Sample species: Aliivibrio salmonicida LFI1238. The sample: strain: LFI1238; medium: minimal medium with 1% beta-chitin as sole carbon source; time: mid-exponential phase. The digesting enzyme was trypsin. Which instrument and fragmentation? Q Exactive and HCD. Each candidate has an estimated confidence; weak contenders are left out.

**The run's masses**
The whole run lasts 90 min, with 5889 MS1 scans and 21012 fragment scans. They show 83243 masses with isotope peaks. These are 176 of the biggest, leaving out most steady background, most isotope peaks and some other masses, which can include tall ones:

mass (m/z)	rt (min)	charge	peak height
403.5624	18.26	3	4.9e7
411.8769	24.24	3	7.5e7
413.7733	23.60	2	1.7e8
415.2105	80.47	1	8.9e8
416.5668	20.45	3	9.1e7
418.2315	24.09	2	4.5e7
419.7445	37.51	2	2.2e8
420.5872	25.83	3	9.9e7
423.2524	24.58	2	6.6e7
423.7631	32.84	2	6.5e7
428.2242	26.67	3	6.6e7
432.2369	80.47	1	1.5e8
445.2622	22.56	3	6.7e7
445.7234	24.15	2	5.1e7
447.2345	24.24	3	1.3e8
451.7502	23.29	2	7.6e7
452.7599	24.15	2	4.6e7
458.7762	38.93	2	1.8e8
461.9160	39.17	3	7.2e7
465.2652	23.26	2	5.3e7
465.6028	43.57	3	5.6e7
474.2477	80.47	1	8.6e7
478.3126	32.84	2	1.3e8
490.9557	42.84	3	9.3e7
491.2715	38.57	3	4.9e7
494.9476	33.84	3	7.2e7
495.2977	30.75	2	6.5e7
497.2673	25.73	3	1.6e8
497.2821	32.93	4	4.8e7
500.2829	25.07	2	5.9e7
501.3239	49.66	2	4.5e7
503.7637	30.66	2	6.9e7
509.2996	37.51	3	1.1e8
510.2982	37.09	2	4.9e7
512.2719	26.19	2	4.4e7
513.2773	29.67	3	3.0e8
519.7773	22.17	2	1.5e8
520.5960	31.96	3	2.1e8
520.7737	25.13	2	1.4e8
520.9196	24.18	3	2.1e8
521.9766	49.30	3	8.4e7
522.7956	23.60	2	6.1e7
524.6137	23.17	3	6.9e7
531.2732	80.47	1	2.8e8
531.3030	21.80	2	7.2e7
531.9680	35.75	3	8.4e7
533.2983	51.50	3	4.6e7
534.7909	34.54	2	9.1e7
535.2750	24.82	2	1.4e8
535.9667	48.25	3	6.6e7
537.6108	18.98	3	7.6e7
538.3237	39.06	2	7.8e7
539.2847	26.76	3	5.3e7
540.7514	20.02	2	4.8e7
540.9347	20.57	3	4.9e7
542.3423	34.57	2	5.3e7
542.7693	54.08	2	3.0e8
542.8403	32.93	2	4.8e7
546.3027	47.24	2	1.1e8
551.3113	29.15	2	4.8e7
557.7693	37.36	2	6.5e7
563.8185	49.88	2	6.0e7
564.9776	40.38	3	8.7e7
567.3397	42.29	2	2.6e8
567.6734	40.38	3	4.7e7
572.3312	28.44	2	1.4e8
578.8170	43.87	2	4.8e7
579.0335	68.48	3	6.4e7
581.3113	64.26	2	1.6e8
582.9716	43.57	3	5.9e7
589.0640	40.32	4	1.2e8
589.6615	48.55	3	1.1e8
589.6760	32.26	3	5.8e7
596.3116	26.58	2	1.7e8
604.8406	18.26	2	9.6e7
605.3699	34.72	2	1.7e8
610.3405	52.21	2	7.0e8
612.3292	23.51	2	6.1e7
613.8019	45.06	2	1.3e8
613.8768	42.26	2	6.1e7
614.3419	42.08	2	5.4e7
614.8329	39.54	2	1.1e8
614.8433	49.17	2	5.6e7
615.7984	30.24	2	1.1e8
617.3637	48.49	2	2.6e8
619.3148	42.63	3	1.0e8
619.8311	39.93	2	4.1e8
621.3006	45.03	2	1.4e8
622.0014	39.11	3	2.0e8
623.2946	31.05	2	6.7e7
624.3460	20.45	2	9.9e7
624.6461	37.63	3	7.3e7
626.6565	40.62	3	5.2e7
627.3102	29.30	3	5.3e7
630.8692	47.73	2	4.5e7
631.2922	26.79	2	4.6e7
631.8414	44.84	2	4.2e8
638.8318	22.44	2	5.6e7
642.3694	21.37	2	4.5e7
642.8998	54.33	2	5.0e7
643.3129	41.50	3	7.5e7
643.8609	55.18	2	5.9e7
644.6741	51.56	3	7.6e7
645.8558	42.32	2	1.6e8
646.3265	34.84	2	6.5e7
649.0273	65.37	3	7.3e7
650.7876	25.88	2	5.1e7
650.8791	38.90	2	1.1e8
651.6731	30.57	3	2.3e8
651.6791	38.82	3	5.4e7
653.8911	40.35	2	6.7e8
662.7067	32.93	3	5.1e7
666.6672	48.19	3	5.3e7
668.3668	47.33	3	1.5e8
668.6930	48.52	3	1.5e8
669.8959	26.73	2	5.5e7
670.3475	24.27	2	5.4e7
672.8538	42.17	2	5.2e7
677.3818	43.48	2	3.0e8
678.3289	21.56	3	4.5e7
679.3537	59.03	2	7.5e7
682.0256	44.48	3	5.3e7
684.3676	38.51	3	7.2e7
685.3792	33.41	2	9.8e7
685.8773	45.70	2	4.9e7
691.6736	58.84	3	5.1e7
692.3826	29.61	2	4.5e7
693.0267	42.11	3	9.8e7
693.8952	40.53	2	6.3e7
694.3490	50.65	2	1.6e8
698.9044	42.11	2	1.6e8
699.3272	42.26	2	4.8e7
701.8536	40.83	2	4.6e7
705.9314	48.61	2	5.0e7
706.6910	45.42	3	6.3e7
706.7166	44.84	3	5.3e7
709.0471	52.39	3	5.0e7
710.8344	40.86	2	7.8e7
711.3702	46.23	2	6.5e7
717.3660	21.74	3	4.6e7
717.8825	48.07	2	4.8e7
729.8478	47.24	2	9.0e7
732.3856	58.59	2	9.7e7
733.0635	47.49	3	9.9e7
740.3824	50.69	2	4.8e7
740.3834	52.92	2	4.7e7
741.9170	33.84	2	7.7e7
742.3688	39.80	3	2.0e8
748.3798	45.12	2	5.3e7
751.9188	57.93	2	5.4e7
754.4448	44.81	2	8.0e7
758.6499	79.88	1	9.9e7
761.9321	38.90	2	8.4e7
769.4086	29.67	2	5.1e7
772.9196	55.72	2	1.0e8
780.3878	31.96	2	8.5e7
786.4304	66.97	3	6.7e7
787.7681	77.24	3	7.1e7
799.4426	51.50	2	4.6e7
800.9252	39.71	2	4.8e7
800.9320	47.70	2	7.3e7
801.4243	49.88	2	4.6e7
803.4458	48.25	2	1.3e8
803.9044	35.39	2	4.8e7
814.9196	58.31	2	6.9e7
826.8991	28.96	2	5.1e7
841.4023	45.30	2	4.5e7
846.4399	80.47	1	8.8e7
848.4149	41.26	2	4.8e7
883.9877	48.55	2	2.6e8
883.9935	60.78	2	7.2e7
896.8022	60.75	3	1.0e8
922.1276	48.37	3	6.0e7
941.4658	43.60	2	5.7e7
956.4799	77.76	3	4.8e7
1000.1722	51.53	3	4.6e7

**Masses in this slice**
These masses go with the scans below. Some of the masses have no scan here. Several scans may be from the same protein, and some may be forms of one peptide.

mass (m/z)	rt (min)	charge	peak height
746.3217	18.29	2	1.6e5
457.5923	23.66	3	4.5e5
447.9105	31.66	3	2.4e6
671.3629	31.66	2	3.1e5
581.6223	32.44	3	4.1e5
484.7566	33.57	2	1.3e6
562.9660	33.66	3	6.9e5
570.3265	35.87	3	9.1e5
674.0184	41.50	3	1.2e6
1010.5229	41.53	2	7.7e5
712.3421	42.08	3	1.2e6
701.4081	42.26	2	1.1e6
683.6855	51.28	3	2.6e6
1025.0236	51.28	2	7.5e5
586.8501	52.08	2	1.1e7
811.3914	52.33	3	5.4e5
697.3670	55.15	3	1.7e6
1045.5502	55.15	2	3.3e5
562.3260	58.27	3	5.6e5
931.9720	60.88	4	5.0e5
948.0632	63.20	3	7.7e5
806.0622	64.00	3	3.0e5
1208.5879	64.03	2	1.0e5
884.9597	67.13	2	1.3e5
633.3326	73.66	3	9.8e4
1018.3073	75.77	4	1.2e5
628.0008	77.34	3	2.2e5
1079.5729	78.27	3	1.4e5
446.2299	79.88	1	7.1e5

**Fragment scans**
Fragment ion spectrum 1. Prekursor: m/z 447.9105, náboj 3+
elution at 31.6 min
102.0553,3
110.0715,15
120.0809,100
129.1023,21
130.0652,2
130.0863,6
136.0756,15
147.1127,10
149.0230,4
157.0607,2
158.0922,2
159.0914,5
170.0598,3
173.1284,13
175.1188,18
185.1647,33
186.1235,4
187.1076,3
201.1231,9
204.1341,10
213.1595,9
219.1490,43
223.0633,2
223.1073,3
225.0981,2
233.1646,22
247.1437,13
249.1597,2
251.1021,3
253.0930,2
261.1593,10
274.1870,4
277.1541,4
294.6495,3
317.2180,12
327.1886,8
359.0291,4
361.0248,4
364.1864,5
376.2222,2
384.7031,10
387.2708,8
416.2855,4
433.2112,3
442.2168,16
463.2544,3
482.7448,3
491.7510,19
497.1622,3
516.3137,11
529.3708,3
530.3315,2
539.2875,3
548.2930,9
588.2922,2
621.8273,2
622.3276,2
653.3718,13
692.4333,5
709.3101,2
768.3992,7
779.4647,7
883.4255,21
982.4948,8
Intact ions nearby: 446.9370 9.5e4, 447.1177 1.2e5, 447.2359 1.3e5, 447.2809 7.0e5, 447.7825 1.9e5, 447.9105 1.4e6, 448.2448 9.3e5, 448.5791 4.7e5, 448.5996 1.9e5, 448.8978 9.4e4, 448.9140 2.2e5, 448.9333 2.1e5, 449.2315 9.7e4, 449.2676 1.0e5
Peptide call: VFLVDDHELVR [0.99]
Protein: Response regulator VarA (varA, B6EI87)
Interpreted peaks: 102.0553 (imm(E)) | 110.0715 (imm(H)) | 120.0809 (imm(F)) | 158.0922 (y(1)-NH3) | 175.1188 (y(1)) | 185.1647 (int LV-CO) | 213.1595 (int LV) | 219.1490 (a(2)) | 225.0981 (int DH-CO) | 233.1646 (int FL-CO) | 247.1437 (b(2)) | 253.0930 (int DH) | 261.1593 (int FL) | 274.1870 (y(2)) | 327.1886 (y(5)++) | 384.7031 (y(6)++) | 387.2708 (y(3)) | 433.2112 (y(7)-H2O++) | 442.2168 (y(7)++) | 482.7448 (y(8)-H2O++) | 491.7510 (y(8)++) | 497.1622 (int DDHE) | 516.3137 (y(4)) | 539.2875 (y(9)-H2O++) | 548.2930 (y(9)++) | 621.8273 (y(10)++) | 622.3276 (y(10)++ isotope) | 653.3718 (y(5)) | 768.3992 (y(6)) | 883.4255 (y(7)) | 982.4948 (y(8))
Probable co-eluting peptide: ISYLVLGK/2 at m/z 446.78, with 147.1127 (y(1)) | 201.1231 (b(2)) | 204.1341 (y(2)) | 317.2180 (y(3)) | 364.1864 (b(3)) | 416.2855 (y(4)) | 529.3708 (y(5)) | 692.4333 (y(6)) | 779.4647 (y(7))

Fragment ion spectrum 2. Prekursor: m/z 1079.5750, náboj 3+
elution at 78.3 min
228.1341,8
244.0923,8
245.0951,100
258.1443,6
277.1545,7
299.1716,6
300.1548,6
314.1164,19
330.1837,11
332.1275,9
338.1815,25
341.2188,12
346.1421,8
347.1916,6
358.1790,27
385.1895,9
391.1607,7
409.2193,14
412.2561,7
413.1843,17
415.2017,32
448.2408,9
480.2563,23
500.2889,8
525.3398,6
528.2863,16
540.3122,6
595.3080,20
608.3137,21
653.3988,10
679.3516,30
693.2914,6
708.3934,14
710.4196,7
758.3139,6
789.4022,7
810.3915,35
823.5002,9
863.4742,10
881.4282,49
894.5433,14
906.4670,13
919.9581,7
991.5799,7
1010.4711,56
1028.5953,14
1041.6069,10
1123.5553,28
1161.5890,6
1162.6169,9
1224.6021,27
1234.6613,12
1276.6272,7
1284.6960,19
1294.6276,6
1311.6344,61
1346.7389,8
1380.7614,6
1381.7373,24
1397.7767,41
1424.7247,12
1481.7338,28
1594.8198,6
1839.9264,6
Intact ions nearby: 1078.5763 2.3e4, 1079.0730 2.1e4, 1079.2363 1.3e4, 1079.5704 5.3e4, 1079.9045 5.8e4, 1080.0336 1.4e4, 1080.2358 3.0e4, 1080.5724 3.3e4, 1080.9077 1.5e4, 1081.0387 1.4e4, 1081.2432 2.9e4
Peptide call: IGIGIAQGLAFGADLPM(ox)IGISTLEAMAQAAYR at M+1 [0.90]
Protein: tRNA threonylcarbamoyladenosine biosynthesis protein TsaB (VSAL_I0910, B6EI13)
Interpreted peaks: 228.1341 (int GIG) | 244.0923 (int GAD) | 245.0951 (int PM(ox)) | 258.1443 (int GIS) | 299.1716 (int QGL) | 300.1548 (int ADL) | 314.1164 (int EAM-H2O) | 332.1275 (int EAM) | 338.1815 (y(2)) | 341.2188 (b(4)) | 358.1790 (int LPM(ox)) | 391.1607 (int FGAD) | 409.2193 (y(3)) | 415.2017 (int PM(ox)IG) | 480.2563 (y(4)) | 525.3398 (b(6)) | 528.2863 (int PM(ox)IGI) | 608.3137 (y(5)) | 653.3988 (b(7)) | 679.3516 (y(6)) | 710.4196 (b(8)) | 789.4022 (y(15)-NH3++) | 810.3915 (y(7)) | 823.5002 (b(9)) | 881.4282 (y(8)) | 894.5433 (b(10)) | 919.9581 (y(17)++) | 1010.4711 (y(9)) | 1041.6069 (b(11)) | 1123.5553 (y(10)) | 1224.6021 (y(11)) | 1284.6960 (b(14)) | 1311.6344 (y(12)) | 1380.7614 (b(15)-NH3) | 1397.7767 (b(15)) | 1424.7247 (y(13)) | 1481.7338 (y(14)) | 1594.8198 (y(15))

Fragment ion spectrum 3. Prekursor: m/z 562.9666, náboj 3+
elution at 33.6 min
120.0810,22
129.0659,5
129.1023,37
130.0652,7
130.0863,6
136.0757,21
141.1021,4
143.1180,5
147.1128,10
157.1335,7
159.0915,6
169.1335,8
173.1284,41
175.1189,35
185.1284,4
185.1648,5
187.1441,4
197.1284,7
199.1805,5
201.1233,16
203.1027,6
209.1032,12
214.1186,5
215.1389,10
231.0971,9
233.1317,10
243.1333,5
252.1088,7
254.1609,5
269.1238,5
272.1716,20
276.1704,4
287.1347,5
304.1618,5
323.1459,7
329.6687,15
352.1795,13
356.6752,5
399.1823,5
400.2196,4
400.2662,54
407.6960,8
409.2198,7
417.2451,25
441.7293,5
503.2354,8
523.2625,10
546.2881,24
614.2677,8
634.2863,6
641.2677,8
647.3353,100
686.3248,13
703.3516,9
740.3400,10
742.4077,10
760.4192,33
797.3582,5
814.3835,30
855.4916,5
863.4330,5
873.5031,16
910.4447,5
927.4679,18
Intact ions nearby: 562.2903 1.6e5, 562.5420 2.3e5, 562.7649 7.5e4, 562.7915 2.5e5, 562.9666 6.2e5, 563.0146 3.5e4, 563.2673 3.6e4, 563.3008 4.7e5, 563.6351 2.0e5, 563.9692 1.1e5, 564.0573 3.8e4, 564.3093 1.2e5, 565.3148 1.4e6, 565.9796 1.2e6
Peptide call: SLAHNYQLLTELER [0.99]
Protein: Dihydropteroate synthase (folP, B6END7)
Interpreted peaks: 136.0757 (imm(Y)) | 157.1335 (int LA-CO) | 173.1284 (a(2)) | 175.1189 (y(1)) | 185.1284 (int LA) | 187.1441 (int LT-CO) | 197.1284 (int LT-H2O) | 201.1233 (b(2)) | 203.1027 (int TE-CO) | 209.1032 (int AH) | 215.1389 (int LT) | 231.0971 (int TE) | 243.1333 (int EL) | 252.1088 (int HN) | 287.1347 (y(2)-NH3) | 304.1618 (y(2)) | 323.1459 (int AHN) | 399.1823 (b(7)-NH3++) | 400.2196 (y(3)-NH3) | 407.6960 (b(7)++) | 409.2198 (b(4)) | 417.2451 (y(3)) | 523.2625 (b(5)) | 546.2881 (y(4)) | 647.3353 (y(5)) | 686.3248 (b(6)) | 742.4077 (y(6)-H2O) | 760.4192 (y(6)) | 797.3582 (b(7)-NH3) | 814.3835 (b(7)) | 855.4916 (y(7)-H2O) | 873.5031 (y(7)) | 910.4447 (b(8)-NH3) | 927.4679 (b(8))

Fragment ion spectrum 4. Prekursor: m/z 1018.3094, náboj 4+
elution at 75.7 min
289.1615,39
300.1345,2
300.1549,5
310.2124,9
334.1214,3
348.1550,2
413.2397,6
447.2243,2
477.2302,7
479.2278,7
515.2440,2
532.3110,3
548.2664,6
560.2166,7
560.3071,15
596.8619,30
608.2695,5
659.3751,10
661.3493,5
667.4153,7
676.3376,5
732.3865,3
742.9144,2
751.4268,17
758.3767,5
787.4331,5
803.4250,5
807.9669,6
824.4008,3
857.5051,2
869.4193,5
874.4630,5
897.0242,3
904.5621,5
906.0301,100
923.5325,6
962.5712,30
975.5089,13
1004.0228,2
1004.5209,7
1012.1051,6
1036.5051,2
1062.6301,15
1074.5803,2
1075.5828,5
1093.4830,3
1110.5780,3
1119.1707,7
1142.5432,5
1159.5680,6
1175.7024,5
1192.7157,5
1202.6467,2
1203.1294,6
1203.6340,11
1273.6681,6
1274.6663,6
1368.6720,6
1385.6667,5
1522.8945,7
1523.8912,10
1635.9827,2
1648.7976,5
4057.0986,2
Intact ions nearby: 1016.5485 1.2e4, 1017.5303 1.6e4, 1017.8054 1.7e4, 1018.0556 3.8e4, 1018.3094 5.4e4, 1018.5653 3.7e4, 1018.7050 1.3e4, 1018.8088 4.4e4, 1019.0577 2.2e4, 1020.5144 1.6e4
Peptide call: unidentified

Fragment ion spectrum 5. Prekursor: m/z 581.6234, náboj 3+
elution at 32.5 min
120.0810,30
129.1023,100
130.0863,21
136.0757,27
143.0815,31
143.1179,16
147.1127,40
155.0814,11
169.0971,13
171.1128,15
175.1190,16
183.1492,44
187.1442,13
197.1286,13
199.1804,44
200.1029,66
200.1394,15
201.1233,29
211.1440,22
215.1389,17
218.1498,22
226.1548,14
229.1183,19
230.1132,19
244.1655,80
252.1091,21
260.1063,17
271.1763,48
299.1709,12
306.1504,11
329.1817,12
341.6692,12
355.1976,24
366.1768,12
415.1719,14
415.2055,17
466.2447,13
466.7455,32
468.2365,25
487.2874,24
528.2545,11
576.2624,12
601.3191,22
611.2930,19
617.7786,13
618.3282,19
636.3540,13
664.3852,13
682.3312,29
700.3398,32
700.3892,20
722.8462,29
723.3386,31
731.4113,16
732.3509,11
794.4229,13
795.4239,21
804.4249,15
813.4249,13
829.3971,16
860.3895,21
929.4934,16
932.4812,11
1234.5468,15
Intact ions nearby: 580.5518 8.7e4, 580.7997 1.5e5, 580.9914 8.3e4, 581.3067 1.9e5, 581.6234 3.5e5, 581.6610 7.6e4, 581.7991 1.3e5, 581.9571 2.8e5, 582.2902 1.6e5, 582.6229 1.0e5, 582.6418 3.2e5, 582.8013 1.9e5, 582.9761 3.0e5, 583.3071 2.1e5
Peptide call: AAGVPLSTWHFGGDEAK [0.99]
Protein: beta-N-acetylhexosaminidase (chb, B6EQ37)
Interpreted peaks: 120.0810 (imm(F)) | 129.1023 (y(1)-H2O) | 130.0863 (y(1)-NH3) | 143.0815 (b(2)) | 147.1127 (y(1)) | 200.1029 (b(3)) | 200.1394 (y(2)-H2O) | 201.1233 (y(2)-NH3) | 218.1498 (y(2)) | 271.1763 (a(4)) | 299.1709 (b(4)) | 329.1817 (y(3)-H2O) | 576.2624 (y(6)) | 617.7786 (y(11)++) | 722.8462 (y(13)++) | 860.3895 (y(8)) | 1234.5468 (y(11))

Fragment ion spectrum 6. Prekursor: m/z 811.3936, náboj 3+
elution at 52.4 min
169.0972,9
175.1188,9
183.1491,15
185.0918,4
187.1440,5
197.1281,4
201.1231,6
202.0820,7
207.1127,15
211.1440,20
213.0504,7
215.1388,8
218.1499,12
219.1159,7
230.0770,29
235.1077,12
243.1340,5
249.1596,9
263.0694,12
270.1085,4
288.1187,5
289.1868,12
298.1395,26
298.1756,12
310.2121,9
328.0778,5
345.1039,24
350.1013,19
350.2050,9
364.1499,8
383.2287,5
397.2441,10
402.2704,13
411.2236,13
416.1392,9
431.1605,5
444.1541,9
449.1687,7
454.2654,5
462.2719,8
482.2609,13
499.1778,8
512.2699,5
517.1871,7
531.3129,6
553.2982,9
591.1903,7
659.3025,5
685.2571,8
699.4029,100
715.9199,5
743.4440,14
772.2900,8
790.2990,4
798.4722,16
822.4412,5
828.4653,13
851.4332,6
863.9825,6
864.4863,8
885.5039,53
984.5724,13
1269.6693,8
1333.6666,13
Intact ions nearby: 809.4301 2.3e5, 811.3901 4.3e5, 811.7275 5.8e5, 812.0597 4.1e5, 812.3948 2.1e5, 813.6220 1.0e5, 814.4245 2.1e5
Peptide call: NDDATWSPLVSDM(ox)VSVPAELAAK [0.99]
Protein: tRNA threonylcarbamoyladenosine biosynthesis protein TsaB (VSAL_I0910, B6EI13)
Interpreted peaks: 169.0972 (int PA) | 183.1491 (int PL-CO) | 185.0918 (int SP) | 197.1281 (int VP) | 201.1231 (y(2)-NH3) | 202.0820 (a(2)) | 211.1440 (int PL) | 213.0504 (b(2)-NH3) | 215.1388 (int EL-CO) | 218.1499 (y(2)) | 230.0770 (b(2)) | 243.1340 (int EL) | 263.0694 (int DM(ox)) | 270.1085 (int DAT-H2O) | 288.1187 (int DAT) | 289.1868 (y(3)) | 298.1395 (int PAE) | 298.1756 (int SPL) | 310.2121 (int PLV) | 328.0778 (b(3)-NH3) | 345.1039 (b(3)) | 350.1013 (int SDM(ox)) | 350.2050 (y(7)++) | 383.2287 (int VSVP) | 397.2441 (int SPLV) | 402.2704 (y(4)) | 411.2236 (int PAEL) | 416.1392 (b(4)) | 449.1687 (int VSDM(ox)) | 482.2609 (int PAELA) | 499.1778 (b(5)-H2O) | 512.2699 (int PLVSD) | 517.1871 (b(5)) | 531.3129 (y(5)) | 553.2982 (int PAELAA) | 659.3025 (int PLVSDM(ox)) | 685.2571 (b(6)-H2O) | 699.4029 (y(7)) | 772.2900 (b(7)-H2O) | 790.2990 (b(7)) | 798.4722 (y(8)) | 885.5039 (y(9)) | 984.5724 (y(10)) | 1269.6693 (y(13)-CH4SO) | 1333.6666 (y(13))

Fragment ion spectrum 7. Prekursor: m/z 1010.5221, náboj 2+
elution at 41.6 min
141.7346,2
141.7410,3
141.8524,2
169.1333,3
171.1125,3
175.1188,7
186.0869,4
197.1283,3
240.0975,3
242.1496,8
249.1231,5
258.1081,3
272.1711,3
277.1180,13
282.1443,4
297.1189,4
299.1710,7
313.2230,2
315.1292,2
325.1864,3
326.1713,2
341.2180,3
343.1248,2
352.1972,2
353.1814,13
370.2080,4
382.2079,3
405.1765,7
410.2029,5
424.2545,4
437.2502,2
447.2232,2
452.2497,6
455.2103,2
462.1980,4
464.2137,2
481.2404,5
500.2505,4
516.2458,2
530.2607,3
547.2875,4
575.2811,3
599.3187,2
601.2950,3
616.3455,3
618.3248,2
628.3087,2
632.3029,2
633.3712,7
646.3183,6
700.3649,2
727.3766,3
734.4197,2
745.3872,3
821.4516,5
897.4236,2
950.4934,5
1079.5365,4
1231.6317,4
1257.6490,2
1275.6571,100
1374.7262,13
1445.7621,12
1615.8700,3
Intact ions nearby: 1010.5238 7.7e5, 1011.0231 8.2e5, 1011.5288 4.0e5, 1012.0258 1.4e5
Peptide call: FEQGLAVPVEESTPVYVR [0.99]
Protein: tRNA threonylcarbamoyladenosine biosynthesis protein TsaB (VSAL_I0910, B6EI13)
Interpreted peaks: 169.1333 (int VP-CO) | 171.1125 (int GL) | 175.1188 (y(1)) | 186.0869 (int QG) | 197.1283 (int VP) | 240.0975 (int EQ-H2O) | 242.1496 (int GLA) | 249.1231 (a(2)) | 258.1081 (int EQ) | 277.1180 (b(2)) | 297.1189 (int EQG-H2O) | 299.1710 (int QGL) | 315.1292 (int EQG) | 326.1713 (int PVE) | 341.2180 (int GLAV) | 370.2080 (int QGLA) | 405.1765 (b(3)) | 437.2502 (y(3)) | 455.2103 (int PVEE) | 462.1980 (b(4)) | 547.2875 (a(5)) | 575.2811 (b(5)) | 616.3455 (y(5)-NH3) | 618.3248 (a(6)) | 628.3087 (b(6)-H2O) | 633.3712 (y(5)) | 646.3183 (b(6)) | 727.3766 (b(7)-H2O) | 734.4197 (y(6)) | 745.3872 (b(7)) | 821.4516 (y(7)) | 950.4934 (y(8)) | 1079.5365 (y(9)) | 1257.6490 (y(11)-H2O) | 1275.6571 (y(11)) | 1374.7262 (y(12)) | 1445.7621 (y(13)) | 1615.8700 (y(15))

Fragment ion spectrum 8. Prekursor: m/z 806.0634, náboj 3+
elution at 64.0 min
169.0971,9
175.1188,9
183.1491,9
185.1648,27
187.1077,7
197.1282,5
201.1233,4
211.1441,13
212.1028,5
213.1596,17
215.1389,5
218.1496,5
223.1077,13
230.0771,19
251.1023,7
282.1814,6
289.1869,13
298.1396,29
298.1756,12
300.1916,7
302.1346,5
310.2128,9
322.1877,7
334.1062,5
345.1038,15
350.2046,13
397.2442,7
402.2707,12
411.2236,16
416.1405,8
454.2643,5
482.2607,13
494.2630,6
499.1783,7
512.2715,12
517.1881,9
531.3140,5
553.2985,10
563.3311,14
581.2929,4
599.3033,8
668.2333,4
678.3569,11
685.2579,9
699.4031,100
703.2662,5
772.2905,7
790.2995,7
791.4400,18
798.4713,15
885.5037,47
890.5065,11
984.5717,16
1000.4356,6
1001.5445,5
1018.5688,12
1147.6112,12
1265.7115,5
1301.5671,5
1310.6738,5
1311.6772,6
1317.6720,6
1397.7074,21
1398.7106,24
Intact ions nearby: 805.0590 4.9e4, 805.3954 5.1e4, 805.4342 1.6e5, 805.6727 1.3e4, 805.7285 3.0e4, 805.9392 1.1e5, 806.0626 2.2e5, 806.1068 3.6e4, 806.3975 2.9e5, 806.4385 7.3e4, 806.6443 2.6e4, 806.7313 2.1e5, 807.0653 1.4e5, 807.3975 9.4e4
Compared with scan 6, this peptide measures about 15.99 Da lighter. Shared peaks include scan 6's y(3), y(4), y(5), y(7), y(7)++, y(8), y(9) and y(10). Moved by the same mass: scan 6's y(13) to 1317.6720.
Peptide call: NDDATWSPLVSDMVSVPAELAAK [0.99]
Protein: tRNA threonylcarbamoyladenosine biosynthesis protein TsaB (VSAL_I0910, B6EI13)
Interpreted peaks: 169.0971 (int PA) | 183.1491 (int PL-CO) | 185.1648 (int LV-CO) | 187.1077 (int VS) | 197.1282 (int VP) | 201.1233 (y(2)-NH3) | 211.1441 (int PL) | 213.1596 (int LV) | 218.1496 (y(2)) | 230.0771 (b(2)) | 282.1814 (int LVS-H2O) | 289.1869 (y(3)) | 298.1396 (int PAE) | 298.1756 (int SPL) | 300.1916 (int LVS) | 302.1346 (int VSD) | 310.2128 (int PLV) | 334.1062 (int SDM) | 345.1038 (b(3)) | 350.2046 (y(7)++) | 397.2442 (int SPLV) | 402.2707 (y(4)) | 411.2236 (int PAEL) | 416.1405 (b(4)) | 482.2607 (int PAELA) | 499.1783 (b(5)-H2O) | 512.2715 (int PLVSD) | 517.1881 (b(5)) | 531.3140 (y(5)) | 553.2985 (int PAELAA) | 685.2579 (b(6)-H2O) | 699.4031 (y(7)) | 703.2662 (b(6)) | 772.2905 (b(7)-H2O) | 790.2995 (b(7)) | 798.4713 (y(8)) | 885.5037 (y(9)) | 984.5717 (y(10)) | 1000.4356 (b(9)) | 1301.5671 (b(12)) | 1317.6720 (y(13))

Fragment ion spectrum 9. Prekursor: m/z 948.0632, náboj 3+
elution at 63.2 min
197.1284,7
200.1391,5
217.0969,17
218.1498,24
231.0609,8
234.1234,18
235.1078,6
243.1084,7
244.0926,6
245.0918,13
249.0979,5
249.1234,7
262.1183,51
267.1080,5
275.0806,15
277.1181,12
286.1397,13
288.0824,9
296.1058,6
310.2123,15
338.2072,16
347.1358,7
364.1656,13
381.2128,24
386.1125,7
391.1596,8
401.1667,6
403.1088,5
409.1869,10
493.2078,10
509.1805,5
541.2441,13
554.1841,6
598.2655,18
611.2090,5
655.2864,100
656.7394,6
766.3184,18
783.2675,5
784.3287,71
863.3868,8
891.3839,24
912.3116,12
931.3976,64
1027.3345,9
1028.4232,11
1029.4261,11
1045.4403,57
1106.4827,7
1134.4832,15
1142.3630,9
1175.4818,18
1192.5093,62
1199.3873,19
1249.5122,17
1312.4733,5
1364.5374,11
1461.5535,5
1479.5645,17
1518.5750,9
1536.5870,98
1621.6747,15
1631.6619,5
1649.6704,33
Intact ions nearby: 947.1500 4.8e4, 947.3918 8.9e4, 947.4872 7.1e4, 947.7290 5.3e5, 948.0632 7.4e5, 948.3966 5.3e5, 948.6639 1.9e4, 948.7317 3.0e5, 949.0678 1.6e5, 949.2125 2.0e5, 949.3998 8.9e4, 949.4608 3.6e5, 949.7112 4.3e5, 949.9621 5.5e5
Peptide call: no reliable match

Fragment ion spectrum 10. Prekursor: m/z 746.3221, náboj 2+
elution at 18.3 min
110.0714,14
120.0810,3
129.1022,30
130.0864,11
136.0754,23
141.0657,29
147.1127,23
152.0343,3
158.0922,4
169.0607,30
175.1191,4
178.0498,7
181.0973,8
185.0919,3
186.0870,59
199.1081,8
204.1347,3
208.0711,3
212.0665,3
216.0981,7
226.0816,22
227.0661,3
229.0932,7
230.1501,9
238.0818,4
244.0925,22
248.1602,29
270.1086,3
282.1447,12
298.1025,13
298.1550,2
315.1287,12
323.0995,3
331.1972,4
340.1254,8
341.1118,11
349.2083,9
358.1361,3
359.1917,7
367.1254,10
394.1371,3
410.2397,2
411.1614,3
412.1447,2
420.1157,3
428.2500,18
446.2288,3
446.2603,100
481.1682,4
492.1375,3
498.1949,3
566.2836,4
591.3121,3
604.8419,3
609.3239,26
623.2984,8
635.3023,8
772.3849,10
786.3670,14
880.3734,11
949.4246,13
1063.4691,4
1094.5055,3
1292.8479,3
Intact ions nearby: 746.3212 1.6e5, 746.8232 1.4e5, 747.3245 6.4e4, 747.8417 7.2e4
Peptide call: not identified

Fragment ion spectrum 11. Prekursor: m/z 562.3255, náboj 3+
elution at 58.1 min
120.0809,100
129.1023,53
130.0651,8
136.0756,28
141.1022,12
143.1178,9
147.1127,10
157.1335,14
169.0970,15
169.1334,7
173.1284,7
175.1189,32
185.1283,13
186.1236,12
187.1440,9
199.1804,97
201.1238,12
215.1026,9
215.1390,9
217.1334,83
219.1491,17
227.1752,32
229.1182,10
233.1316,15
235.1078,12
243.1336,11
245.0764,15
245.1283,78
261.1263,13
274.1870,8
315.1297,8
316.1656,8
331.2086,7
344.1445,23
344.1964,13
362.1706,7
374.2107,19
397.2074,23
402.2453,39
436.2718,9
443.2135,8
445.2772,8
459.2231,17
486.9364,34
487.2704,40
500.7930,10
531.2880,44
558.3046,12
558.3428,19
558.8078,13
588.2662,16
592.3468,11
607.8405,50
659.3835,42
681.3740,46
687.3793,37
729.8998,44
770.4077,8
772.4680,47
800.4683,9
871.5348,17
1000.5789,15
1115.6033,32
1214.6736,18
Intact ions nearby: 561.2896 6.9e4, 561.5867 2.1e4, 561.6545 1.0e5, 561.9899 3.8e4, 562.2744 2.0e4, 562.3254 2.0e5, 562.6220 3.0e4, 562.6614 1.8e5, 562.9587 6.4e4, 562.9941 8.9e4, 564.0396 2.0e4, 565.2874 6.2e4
Peptide call: ILPFVDEVLKEAGVR [0.99]
Protein: tRNA threonylcarbamoyladenosine biosynthesis protein TsaB (VSAL_I0910, B6EI13)
Interpreted peaks: 120.0809 (imm(F)) | 175.1189 (y(1)) | 199.1804 (a(2)) | 201.1238 (int EV-CO) | 215.1026 (int VD) | 217.1334 (int PF-CO) | 227.1752 (b(2)) | 229.1182 (int EV) | 245.0764 (int DE) | 245.1283 (int PF) | 274.1870 (y(2)) | 331.2086 (y(3)) | 344.1445 (int VDE) | 344.1964 (int PFV) | 362.1706 (int FVD) | 402.2453 (y(4)) | 436.2718 (y(8)++) | 443.2135 (int VDEV) | 459.2231 (int PFVD) | 486.9364 (y(13)+++) | 487.2704 (y(13)+++ isotope) | 500.7930 (y(9)++) | 531.2880 (y(5)) | 558.3046 (y(10)++) | 558.8078 (y(10)++ isotope) | 588.2662 (int PFVDE) | 607.8405 (y(11)++) | 659.3835 (y(6)) | 681.3740 (y(12)++) | 729.8998 (y(13)++) | 772.4680 (y(7)) | 871.5348 (y(8)) | 1000.5789 (y(9)) | 1115.6033 (y(10)) | 1214.6736 (y(11))

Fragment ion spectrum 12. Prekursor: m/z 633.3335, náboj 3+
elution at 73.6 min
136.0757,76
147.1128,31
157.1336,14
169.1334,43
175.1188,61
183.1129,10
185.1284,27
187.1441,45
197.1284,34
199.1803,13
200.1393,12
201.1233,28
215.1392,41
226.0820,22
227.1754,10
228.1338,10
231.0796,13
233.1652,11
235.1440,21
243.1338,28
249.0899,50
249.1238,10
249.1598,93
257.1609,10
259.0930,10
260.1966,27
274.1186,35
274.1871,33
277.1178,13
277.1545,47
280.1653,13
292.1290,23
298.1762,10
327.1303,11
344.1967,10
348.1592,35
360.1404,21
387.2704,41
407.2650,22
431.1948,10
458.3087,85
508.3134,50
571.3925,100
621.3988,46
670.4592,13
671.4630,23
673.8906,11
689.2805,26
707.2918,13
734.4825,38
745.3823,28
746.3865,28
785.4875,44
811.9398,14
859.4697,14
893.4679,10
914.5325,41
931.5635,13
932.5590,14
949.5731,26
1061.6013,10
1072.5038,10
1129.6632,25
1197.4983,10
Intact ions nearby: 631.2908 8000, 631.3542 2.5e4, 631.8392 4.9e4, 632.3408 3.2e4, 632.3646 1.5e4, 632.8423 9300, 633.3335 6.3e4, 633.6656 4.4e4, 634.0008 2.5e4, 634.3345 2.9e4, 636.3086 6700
Peptide call: M(ox)TVTEEIENTLLTFIK [0.99]
Protein: Metal dependent phosphohydrolase (VSAL_I1513, B6EL98)
Interpreted peaks: 147.1128 (y(1)) | 231.0796 (b(2)-H2O) | 249.0899 (b(2)) | 260.1966 (y(2)) | 348.1592 (b(3)) | 360.1404 (int TEE) | 407.2650 (y(3)) | 431.1948 (b(4)-H2O) | 508.3134 (y(4)) | 621.3988 (y(5)) | 689.2805 (b(6)-H2O) | 707.2918 (b(6)) | 734.4825 (y(6)) | 931.5635 (y(8)-H2O) | 932.5590 (y(8)-H2O isotope) | 949.5731 (y(8))

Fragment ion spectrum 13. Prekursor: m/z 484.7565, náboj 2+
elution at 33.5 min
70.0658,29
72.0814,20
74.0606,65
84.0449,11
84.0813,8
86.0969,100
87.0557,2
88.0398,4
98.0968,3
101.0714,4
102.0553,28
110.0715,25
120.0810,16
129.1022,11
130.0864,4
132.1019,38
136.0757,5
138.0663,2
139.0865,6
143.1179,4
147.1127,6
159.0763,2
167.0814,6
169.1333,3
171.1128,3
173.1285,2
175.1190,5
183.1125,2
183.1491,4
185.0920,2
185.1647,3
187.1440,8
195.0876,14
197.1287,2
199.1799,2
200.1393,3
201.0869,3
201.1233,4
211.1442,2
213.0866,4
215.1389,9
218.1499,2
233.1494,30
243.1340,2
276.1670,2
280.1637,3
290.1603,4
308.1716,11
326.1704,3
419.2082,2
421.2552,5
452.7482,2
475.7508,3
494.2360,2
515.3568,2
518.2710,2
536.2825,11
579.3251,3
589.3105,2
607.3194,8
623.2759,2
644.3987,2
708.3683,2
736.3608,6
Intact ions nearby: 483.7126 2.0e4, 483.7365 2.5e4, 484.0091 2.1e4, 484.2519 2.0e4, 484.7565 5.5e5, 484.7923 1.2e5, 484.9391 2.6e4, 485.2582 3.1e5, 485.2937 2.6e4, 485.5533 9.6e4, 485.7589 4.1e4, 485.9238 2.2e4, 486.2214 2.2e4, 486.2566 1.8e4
Peptide call: HGILDAETL [0.99]
Protein: Response regulator VarA (varA, B6EI87)
Interpreted peaks: 74.0606 (imm(T)) | 84.0449 (imm(E-H2O)) | 86.0969 (imm(L/I)) | 88.0398 (imm(D)) | 102.0553 (imm(E)) | 110.0715 (imm(H)) | 132.1019 (y(1)) | 143.1179 (int GI-CO) | 171.1128 (int GI) | 195.0876 (b(2)) | 201.0869 (int AE) | 215.1389 (y(2)-H2O) | 233.1494 (y(2)) | 290.1603 (b(3)-H2O) | 308.1716 (b(3)) | 419.2082 (b(8)++) | 421.2552 (b(4)) | 475.7508 (p-H2O++) | 518.2710 (b(5)-H2O) | 536.2825 (b(5)) | 579.3251 (a(6)) | 589.3105 (b(6)-H2O) | 607.3194 (b(6)) | 708.3683 (a(7)) | 736.3608 (b(7))

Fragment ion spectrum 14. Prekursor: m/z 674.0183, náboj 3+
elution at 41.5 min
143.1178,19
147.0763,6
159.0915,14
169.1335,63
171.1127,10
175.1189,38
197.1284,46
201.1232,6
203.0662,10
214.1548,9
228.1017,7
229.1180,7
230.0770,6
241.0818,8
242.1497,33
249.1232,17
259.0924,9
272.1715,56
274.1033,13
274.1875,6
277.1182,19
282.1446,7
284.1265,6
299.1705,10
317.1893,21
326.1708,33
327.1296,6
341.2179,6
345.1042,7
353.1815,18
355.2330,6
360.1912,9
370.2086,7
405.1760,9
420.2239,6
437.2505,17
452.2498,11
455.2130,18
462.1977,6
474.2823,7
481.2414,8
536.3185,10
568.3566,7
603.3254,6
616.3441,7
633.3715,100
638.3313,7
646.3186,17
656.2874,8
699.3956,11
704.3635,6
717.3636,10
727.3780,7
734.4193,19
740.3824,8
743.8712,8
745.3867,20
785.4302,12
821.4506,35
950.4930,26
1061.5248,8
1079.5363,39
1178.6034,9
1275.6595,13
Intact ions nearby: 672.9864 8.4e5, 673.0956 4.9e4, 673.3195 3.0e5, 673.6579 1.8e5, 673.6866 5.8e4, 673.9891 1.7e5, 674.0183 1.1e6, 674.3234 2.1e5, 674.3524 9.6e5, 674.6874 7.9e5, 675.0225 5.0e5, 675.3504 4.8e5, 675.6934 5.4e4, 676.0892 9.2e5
The same neutral mass as scan 7, at another charge and at about the same time. The peaks in common include scan 7's y(1), y(3), y(5), y(6), y(7), y(8), y(9) and y(11).
Peptide call: FEQGLAVPVEESTPVYVR [0.99]
Protein: tRNA threonylcarbamoyladenosine biosynthesis protein TsaB (VSAL_I0910, B6EI13)
Interpreted peaks: 143.1178 (int GL-CO) | 169.1335 (int VP-CO) | 171.1127 (int GL) | 175.1189 (y(1)) | 197.1284 (int VP) | 201.1232 (int VE-CO) | 229.1180 (int VE) | 241.0818 (int EE-H2O) | 242.1497 (int GLA) | 249.1232 (a(2)) | 259.0924 (int EE) | 274.1875 (y(2)) | 277.1182 (b(2)) | 299.1705 (int QGL) | 317.1893 (y(5)++) | 326.1708 (int PVE) | 341.2179 (int GLAV) | 360.1912 (int PVY) | 370.2086 (int QGLA) | 405.1760 (b(3)) | 420.2239 (y(3)-NH3) | 437.2505 (y(3)) | 455.2130 (int PVEE) | 462.1977 (b(4)) | 536.3185 (y(4)) | 616.3441 (y(5)-NH3) | 633.3715 (y(5)) | 638.3313 (y(11)++) | 646.3186 (b(6)) | 727.3780 (b(7)-H2O) | 734.4193 (y(6)) | 745.3867 (b(7)) | 821.4506 (y(7)) | 950.4930 (y(8)) | 1061.5248 (y(9)-H2O) | 1079.5363 (y(9)) | 1178.6034 (y(10)) | 1275.6595 (y(11))
Probable co-eluting peptide: SDAAWPKDDAELNELWR/3 at m/z 672.65, with 203.0662 (b(2)) | 274.1033 (b(3)) | 474.2823 (y(3)) | 603.3254 (y(4)) | 717.3636 (y(5))

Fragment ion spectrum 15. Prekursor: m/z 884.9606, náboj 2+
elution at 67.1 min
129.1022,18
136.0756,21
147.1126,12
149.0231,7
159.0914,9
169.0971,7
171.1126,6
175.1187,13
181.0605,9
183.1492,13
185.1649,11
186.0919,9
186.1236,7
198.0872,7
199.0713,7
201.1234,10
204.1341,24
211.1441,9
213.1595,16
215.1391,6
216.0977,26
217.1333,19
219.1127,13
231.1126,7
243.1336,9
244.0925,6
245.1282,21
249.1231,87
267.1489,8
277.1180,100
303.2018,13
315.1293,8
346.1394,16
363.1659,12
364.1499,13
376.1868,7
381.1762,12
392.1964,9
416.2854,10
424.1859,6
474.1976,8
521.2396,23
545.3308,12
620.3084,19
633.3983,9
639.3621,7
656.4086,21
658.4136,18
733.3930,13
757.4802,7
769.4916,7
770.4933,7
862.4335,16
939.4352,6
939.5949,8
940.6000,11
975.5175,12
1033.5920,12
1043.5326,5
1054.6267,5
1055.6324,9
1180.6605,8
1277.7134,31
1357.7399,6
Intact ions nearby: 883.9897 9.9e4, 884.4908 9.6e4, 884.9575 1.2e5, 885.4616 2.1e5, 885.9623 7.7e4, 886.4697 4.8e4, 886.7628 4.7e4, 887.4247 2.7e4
Peptide call: FESQPFFEVLELVGK [0.99]
Protein: ATP-dependent DNA helicase RecQ (recQ, B6EQ04)
Interpreted peaks: 129.1022 (y(1)-H2O) | 147.1126 (y(1)) | 186.1236 (y(2)-H2O) | 198.0872 (int SQ-H2O) | 204.1341 (y(2)) | 215.1391 (int LE-CO) | 216.0977 (int SQ) | 217.1333 (int PF-CO) | 243.1336 (int LE) | 245.1282 (int PF) | 249.1231 (a(2)) | 277.1180 (b(2)) | 303.2018 (y(3)) | 346.1394 (b(3)-H2O) | 364.1499 (b(3)) | 376.1868 (int FEV) | 392.1964 (int PFF) | 416.2854 (y(4)) | 424.1859 (int FFE) | 474.1976 (b(4)-H2O) | 521.2396 (int PFFE) | 545.3308 (y(5)) | 620.3084 (int PFFEV) | 639.3621 (y(11)++) | 658.4136 (y(6)) | 733.3930 (int PFFEVL) | 757.4802 (y(7)) | 1033.5920 (y(9)) | 1180.6605 (y(10)) | 1277.7134 (y(11))
Probable co-eluting peptide: IVAQDWDGIIPSLLAR/2 at m/z 883.99, with 175.1187 (y(1)) | 213.1595 (b(2)) | 656.4086 (y(6)) | 769.4916 (y(7)) | 939.5949 (y(9)) | 1054.6267 (y(10))

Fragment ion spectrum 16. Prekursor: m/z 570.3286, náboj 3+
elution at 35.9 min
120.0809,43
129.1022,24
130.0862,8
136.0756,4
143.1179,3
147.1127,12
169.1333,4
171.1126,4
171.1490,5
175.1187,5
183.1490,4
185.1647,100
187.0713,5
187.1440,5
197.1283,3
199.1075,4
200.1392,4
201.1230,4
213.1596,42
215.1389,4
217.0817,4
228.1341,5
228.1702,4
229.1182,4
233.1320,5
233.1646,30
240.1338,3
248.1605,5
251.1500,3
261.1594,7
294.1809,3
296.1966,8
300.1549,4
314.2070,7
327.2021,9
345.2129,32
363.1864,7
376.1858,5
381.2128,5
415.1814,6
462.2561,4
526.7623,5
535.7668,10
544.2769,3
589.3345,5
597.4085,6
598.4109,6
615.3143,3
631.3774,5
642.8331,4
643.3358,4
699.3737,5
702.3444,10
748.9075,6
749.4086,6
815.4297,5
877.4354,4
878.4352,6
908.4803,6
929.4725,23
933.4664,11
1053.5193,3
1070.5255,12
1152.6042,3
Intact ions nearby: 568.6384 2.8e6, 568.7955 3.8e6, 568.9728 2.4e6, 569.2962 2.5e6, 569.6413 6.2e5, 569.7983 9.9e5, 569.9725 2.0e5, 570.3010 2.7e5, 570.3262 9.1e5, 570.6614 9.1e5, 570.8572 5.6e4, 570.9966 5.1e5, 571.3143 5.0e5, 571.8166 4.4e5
Peptide call: VIVLTIHTENPFPTK [0.99]
Protein: Response regulator VarA (varA, B6EI87)
Interpreted peaks: 120.0809 (imm(F)) | 129.1022 (y(1)-H2O) | 130.0862 (y(1)-NH3) | 147.1127 (y(1)) | 171.1126 (int PT-CO) | 185.1647 (a(2)) | 187.1440 (int LT-CO) | 197.1283 (int LT-H2O) | 199.1075 (int PT) | 213.1596 (b(2)) | 215.1389 (int LT) | 248.1605 (y(2)) | 251.1500 (int IH) | 296.1966 (int VLT-H2O) | 314.2070 (int VLT) | 327.2021 (y(3)-H2O) | 345.2129 (y(3)) | 526.7623 (y(9)-H2O++) | 535.7668 (y(9)++) | 589.3345 (y(5)) | 642.8331 (y(11)++) | 643.3358 (y(11)++ isotope) | 699.3737 (y(12)++) | 748.9075 (y(13)++) | 749.4086 (y(13)++ isotope) | 933.4664 (y(8)) | 1070.5255 (y(9))

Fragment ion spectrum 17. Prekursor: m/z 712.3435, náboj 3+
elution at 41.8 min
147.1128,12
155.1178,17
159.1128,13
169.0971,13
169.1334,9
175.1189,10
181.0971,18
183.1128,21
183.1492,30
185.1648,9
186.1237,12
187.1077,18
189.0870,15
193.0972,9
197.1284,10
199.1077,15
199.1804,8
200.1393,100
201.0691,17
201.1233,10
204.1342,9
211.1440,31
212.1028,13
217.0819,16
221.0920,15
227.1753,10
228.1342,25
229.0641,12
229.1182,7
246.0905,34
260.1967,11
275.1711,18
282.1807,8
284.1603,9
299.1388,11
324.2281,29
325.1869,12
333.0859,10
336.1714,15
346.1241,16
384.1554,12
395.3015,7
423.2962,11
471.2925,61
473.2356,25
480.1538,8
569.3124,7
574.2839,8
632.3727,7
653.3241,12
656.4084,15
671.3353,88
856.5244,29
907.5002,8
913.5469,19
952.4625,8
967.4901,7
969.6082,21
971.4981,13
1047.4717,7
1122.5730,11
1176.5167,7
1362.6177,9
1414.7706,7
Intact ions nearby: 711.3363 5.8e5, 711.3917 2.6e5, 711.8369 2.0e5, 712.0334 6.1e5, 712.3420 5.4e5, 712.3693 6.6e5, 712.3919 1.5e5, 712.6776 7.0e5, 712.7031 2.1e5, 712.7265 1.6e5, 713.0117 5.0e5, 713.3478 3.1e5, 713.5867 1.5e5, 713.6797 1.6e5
Peptide call: no peptide assigned

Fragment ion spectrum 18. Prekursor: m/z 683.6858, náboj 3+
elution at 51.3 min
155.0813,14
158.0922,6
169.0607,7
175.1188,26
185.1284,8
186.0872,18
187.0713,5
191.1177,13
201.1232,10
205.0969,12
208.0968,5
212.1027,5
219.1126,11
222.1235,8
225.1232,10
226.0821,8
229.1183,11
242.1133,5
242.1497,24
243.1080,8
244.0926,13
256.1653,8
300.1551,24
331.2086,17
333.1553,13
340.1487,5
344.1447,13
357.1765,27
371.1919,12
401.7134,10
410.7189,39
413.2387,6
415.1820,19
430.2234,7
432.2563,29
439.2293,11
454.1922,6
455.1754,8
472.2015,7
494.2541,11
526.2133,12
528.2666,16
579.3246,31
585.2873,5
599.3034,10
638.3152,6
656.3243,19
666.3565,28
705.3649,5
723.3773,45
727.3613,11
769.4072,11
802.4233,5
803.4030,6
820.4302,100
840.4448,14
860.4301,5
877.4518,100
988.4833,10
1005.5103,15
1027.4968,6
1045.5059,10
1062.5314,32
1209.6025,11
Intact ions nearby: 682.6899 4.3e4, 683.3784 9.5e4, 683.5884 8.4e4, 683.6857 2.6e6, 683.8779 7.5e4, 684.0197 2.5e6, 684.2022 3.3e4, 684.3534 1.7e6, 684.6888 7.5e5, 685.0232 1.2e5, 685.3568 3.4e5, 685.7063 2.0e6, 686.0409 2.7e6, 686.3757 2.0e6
Peptide call: LQDLDALAFGQGPGSFTGVR [0.98]
Protein: tRNA threonylcarbamoyladenosine biosynthesis protein TsaB (VSAL_I0910, B6EI13)
Interpreted peaks: 155.0813 (int GP) | 158.0922 (y(1)-NH3) | 175.1188 (y(1)) | 185.1284 (int AL) | 186.0872 (int GQ) | 187.0713 (int DA) | 191.1177 (int AF-CO) | 201.1232 (int DL-CO) | 205.0969 (int FG) | 212.1027 (int GPG) | 219.1126 (int AF) | 225.1232 (b(2)-NH3) | 229.1183 (int DL) | 242.1133 (int PGS) | 242.1497 (b(2)) | 243.1080 (int GQG) | 244.0926 (int QD) | 256.1653 (int ALA) | 300.1551 (int LDA) | 331.2086 (y(3)) | 333.1553 (int FGQ) | 340.1487 (b(3)-NH3) | 344.1447 (int DLD) | 357.1765 (b(3)) | 371.1919 (int DALA) | 401.7134 (y(8)-H2O++) | 410.7189 (y(8)++) | 413.2387 (int LDAL) | 415.1820 (int DLDA) | 430.2234 (y(9)-H2O++) | 432.2563 (y(4)) | 439.2293 (y(9)++) | 472.2015 (int QDLD) | 494.2541 (y(10)-H2O++) | 579.3246 (y(5)) | 585.2873 (b(5)) | 638.3152 (b(6)-H2O) | 656.3243 (b(6)) | 666.3565 (y(6)) | 705.3649 (y(7)-H2O) | 723.3773 (y(7)) | 769.4072 (b(7)) | 802.4233 (y(8)-H2O) | 803.4030 (y(8)-NH3) | 820.4302 (y(8)) | 840.4448 (b(8)) | 860.4301 (y(9)-NH3) | 877.4518 (y(9)) | 988.4833 (y(10)-NH3) | 1005.5103 (y(10)) | 1045.5059 (y(11)-NH3) | 1062.5314 (y(11)) | 1209.6025 (y(12))

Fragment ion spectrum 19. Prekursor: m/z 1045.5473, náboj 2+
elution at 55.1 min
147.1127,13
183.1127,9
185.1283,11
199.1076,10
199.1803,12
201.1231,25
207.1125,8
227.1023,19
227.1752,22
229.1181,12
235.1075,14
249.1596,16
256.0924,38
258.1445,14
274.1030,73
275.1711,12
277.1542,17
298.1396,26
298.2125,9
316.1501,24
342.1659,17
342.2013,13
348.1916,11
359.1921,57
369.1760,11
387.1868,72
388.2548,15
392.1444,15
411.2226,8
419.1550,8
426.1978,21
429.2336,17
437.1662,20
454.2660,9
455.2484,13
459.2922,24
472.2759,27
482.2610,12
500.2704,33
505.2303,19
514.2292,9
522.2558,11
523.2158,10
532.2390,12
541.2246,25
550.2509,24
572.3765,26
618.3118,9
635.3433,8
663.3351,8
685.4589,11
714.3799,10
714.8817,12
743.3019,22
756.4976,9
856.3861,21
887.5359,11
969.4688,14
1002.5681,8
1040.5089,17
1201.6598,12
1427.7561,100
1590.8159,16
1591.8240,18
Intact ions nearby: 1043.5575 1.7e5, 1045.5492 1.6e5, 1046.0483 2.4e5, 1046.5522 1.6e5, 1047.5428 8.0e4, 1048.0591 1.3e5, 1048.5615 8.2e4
Peptide call: ASDILYPEAQDMAILALQK [0.99]
Protein: tRNA threonylcarbamoyladenosine biosynthesis protein TsaB (VSAL_I0910, B6EI13)
Interpreted peaks: 147.1127 (y(1)) | 185.1283 (int AI) | 199.1076 (int PE-CO) | 199.1803 (int IL-CO) | 201.1231 (int DI-CO) | 227.1023 (int PE) | 227.1752 (int IL) | 229.1181 (int DI) | 249.1596 (int LY-CO) | 256.0924 (b(3)-H2O) | 258.1445 (y(2)-NH3) | 274.1030 (b(3)) | 275.1711 (y(2)) | 277.1542 (int LY) | 298.1396 (int PEA) | 298.2125 (int AIL) | 316.1501 (int SDI) | 342.2013 (int DIL) | 359.1921 (a(4)) | 369.1760 (b(4)-H2O) | 387.1868 (b(4)) | 388.2548 (y(3)) | 426.1978 (int PEAQ) | 429.2336 (int SDIL) | 459.2922 (y(4)) | 472.2759 (a(5)) | 482.2610 (b(5)-H2O) | 500.2704 (b(5)) | 541.2246 (int PEAQD) | 572.3765 (y(5)) | 635.3433 (a(6)) | 663.3351 (b(6)) | 685.4589 (y(6)) | 714.3799 (y(13)++) | 714.8817 (y(13)++ isotope) | 756.4976 (y(7)) | 887.5359 (y(8)) | 1002.5681 (y(9)) | 1201.6598 (y(11)) | 1427.7561 (y(13)) | 1590.8159 (y(14)) | 1591.8240 (y(14) isotope)

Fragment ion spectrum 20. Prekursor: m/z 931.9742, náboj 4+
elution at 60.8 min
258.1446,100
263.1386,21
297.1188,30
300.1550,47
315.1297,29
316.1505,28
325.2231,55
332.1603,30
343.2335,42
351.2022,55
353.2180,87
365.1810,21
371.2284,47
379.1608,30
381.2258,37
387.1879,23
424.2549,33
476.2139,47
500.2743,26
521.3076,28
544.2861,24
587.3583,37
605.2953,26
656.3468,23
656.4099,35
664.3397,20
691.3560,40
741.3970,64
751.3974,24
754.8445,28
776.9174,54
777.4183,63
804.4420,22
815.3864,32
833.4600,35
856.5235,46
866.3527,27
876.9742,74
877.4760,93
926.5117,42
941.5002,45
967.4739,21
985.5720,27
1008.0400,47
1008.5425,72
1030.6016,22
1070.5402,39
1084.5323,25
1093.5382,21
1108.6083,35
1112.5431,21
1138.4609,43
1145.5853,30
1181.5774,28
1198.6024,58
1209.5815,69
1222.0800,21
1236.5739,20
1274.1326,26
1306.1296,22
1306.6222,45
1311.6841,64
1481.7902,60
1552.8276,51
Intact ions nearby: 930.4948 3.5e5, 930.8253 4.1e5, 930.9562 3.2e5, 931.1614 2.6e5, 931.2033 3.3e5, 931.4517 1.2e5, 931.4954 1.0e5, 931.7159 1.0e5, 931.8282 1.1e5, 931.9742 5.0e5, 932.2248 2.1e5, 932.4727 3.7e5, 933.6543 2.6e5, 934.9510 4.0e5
Peptide call: not identified
Part of the spectrum fits: GELFGPNGPQLPAPNMLM(ox)MDRIPLM(ox)SETEGLFGK/4 at m/z 930.70, with 300.1550 (b(3)) | 351.2022 (y(3)) | 521.3076 (y(5)) | 751.3974 (y(7)) | 967.4739 (y(9))

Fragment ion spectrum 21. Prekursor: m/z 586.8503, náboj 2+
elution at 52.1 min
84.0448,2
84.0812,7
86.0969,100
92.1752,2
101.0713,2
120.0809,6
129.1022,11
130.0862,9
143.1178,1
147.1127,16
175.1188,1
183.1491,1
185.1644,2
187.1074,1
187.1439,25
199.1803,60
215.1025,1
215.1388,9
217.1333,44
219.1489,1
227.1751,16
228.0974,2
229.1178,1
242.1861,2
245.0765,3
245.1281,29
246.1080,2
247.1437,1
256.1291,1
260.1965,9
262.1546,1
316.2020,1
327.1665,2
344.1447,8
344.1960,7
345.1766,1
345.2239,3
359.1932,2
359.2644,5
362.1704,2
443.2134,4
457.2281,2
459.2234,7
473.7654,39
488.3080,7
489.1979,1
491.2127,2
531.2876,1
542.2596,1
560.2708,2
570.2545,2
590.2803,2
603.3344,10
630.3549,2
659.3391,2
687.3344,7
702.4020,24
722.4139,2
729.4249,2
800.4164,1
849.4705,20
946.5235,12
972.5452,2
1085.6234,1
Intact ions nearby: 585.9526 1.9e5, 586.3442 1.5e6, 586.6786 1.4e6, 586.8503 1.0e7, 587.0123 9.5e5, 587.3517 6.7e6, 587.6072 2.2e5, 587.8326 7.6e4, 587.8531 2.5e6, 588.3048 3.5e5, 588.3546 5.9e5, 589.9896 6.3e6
Compared with scan 11, this peptide measures about 512.27 Da lighter. Recurring here: scan 11's b(2). Shifted by that mass: that scan's y(6) to 147.1127 (y(1) here), y(7) to 260.1965 (y(2) here), y(8) to 359.2644 (y(3) here), y(9) to 488.3080 (y(4) here), y(10) to 603.3344 (y(5) here).
Peptide call: ILPFVDEVLK [0.99]
Protein: tRNA threonylcarbamoyladenosine biosynthesis protein TsaB (VSAL_I0910, B6EI13)
Interpreted peaks: 84.0448 (imm(E-H2O)) | 84.0812 (imm(K-NH3)) | 86.0969 (imm(L/I)) | 120.0809 (imm(F)) | 129.1022 (y(1)-H2O) | 130.0862 (y(1)-NH3) | 147.1127 (y(1)) | 187.1074 (int VD-CO) | 199.1803 (a(2)) | 215.1025 (int VD) | 217.1333 (int PF-CO) | 219.1489 (int FV-CO) | 227.1751 (b(2)) | 229.1178 (int EV) | 242.1861 (y(2)-H2O) | 245.0765 (int DE) | 245.1281 (int PF) | 247.1437 (int FV) | 260.1965 (y(2)) | 344.1447 (int VDE) | 344.1960 (int PFV) | 359.2644 (y(3)) | 362.1704 (int FVD) | 443.2134 (int VDEV) | 457.2281 (int DEVL) | 459.2234 (int PFVD) | 473.7654 (y(8)++) | 488.3080 (y(4)) | 491.2127 (int FVDE) | 603.3344 (y(5)) | 687.3344 (int PFVDEV) | 702.4020 (y(6)) | 849.4705 (y(7)) | 946.5235 (y(8))
Probable co-eluting peptide: TLVSSAIIDKVVADLGR/3 at m/z 586.34, with 175.1188 (y(1)) | 215.1388 (b(2)) | 345.2239 (y(3)) | 531.2876 (y(5)) | 630.3549 (y(6)) | 729.4249 (y(7)) | 972.5452 (y(9)) | 1085.6234 (y(10))

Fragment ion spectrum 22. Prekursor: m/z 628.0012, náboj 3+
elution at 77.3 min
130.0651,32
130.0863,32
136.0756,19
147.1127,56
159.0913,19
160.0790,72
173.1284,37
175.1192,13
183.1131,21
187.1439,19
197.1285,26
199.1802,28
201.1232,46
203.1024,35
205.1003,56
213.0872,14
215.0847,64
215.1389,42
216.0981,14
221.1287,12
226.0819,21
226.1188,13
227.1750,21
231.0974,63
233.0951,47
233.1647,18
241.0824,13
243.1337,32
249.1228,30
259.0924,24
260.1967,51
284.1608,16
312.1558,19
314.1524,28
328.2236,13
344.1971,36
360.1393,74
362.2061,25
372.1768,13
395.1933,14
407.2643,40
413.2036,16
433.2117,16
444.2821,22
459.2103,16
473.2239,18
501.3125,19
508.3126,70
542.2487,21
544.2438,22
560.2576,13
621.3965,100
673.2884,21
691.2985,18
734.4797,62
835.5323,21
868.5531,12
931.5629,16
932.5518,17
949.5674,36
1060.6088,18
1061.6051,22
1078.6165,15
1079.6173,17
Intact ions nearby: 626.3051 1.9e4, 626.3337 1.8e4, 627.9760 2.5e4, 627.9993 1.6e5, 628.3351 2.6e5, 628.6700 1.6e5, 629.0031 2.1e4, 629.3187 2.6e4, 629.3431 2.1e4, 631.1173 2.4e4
Against scan 12, the neutral mass is about 16.00 Da lighter. Recurring here: scan 12's y(1), y(2), y(3), y(4), y(5), y(6) and y(8). Shifted by that mass: that scan's b(2) to 233.0951, b(6) to 691.2985.
Peptide call: MTVTEEIENTLLTFIK [0.99]
Protein: Metal dependent phosphohydrolase (VSAL_I1513, B6EL98)
Interpreted peaks: 130.0863 (y(1)-NH3) | 147.1127 (y(1)) | 173.1284 (int TV-CO) | 183.1131 (int TV-H2O) | 187.1439 (int TL-CO) | 197.1285 (int TL-H2O) | 199.1802 (int LL-CO) | 201.1232 (int TV) | 203.1024 (int TE-CO) | 205.1003 (a(2)) | 213.0872 (int TE-H2O) | 215.0847 (b(2)-H2O) | 215.1389 (int TL) | 216.0981 (int NT) | 221.1287 (int TF-CO) | 227.1750 (int LL) | 231.0974 (int TE) | 233.0951 (b(2)) | 241.0824 (int EE-H2O) | 243.1337 (int EI) | 249.1228 (int TF) | 259.0924 (int EE) | 260.1967 (y(2)) | 314.1524 (b(3)-H2O) | 328.2236 (int TLL) | 344.1971 (int LTF-H2O) | 360.1393 (int TEE) | 362.2061 (int LTF) | 372.1768 (int EEI) | 407.2643 (y(3)) | 433.2117 (b(4)) | 459.2103 (int VTEE) | 473.2239 (int TEEI) | 508.3126 (y(4)) | 544.2438 (b(5)-H2O) | 621.3965 (y(5)) | 673.2884 (b(6)-H2O) | 691.2985 (b(6)) | 734.4797 (y(6)) | 835.5323 (y(7)) | 931.5629 (y(8)-H2O) | 932.5518 (y(8)-NH3) | 949.5674 (y(8)) | 1060.6088 (y(9)-H2O) | 1061.6051 (y(9)-H2O isotope) | 1078.6165 (y(9)) | 1079.6173 (y(9) isotope)

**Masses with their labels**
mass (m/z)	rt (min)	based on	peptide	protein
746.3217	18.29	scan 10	unknown	-
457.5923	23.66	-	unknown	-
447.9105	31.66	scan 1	VFLVDDHELVR	varA
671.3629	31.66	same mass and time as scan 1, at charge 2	VFLVDDHELVR	varA
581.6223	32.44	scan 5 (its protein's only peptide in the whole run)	AAGVPLSTWHFGGDEAK	chb (rests on one peptide)
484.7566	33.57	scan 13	HGILDAETL	varA
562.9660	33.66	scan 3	SLAHNYQLLTELER	folP
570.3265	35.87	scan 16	VIVLTIHTENPFPTK	varA
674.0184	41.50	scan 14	FEQGLAVPVEESTPVYVR	tRNA threonylcarbamoyladenosine biosynthesis protein TsaB (B6EI13)
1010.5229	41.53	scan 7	FEQGLAVPVEESTPVYVR	tRNA threonylcarbamoyladenosine biosynthesis protein TsaB (B6EI13)
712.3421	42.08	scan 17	unknown	-
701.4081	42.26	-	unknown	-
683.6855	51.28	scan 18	LQDLDALAFGQGPGSFTGVR	tRNA threonylcarbamoyladenosine biosynthesis protein TsaB (B6EI13)
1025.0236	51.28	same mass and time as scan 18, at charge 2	LQDLDALAFGQGPGSFTGVR	tRNA threonylcarbamoyladenosine biosynthesis protein TsaB (B6EI13)
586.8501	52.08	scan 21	ILPFVDEVLK	tRNA threonylcarbamoyladenosine biosynthesis protein TsaB (B6EI13)
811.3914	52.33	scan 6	NDDATWSPLVSDM(ox)VSVPAELAAK	tRNA threonylcarbamoyladenosine biosynthesis protein TsaB (B6EI13)
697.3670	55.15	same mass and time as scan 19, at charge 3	ASDILYPEAQDMAILALQK	tRNA threonylcarbamoyladenosine biosynthesis protein TsaB (B6EI13)
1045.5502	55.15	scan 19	ASDILYPEAQDMAILALQK	tRNA threonylcarbamoyladenosine biosynthesis protein TsaB (B6EI13)
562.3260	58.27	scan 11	ILPFVDEVLKEAGVR	tRNA threonylcarbamoyladenosine biosynthesis protein TsaB (B6EI13)
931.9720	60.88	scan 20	unknown	-
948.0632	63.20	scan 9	unknown	-
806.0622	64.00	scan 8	NDDATWSPLVSDMVSVPAELAAK	tRNA threonylcarbamoyladenosine biosynthesis protein TsaB (B6EI13)
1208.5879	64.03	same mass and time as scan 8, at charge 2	NDDATWSPLVSDMVSVPAELAAK	tRNA threonylcarbamoyladenosine biosynthesis protein TsaB (B6EI13)
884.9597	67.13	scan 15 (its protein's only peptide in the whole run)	FESQPFFEVLELVGK	recQ (rests on one peptide)
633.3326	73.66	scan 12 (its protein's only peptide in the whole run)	M(ox)TVTEEIENTLLTFIK	Metal dependent phosphohydrolase (B6EL98) (rests on one peptide)
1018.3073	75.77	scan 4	unknown	-
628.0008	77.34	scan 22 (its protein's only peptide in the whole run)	MTVTEEIENTLLTFIK	Metal dependent phosphohydrolase (B6EL98) (rests on one peptide)
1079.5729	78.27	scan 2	IGIGIAQGLAFGADLPM(ox)IGISTLEAMAQAAYR at M+1	tRNA threonylcarbamoyladenosine biosynthesis protein TsaB (B6EI13)
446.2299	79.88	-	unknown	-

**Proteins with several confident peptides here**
- Scans 1, 13 and 16: 3 peptides of Response regulator VarA (varA, B6EI87). These scans cover residues 4-14, 78-92 and 206-214 of its 214 residues.
- Scans 2, 6, 7, 8, 11, 14, 18, 19 and 21: 7 peptides of tRNA threonylcarbamoyladenosine biosynthesis protein TsaB (VSAL_I0910, B6EI13). These scans cover residues 40-106, 132-154 and 185-221 of its 233 residues.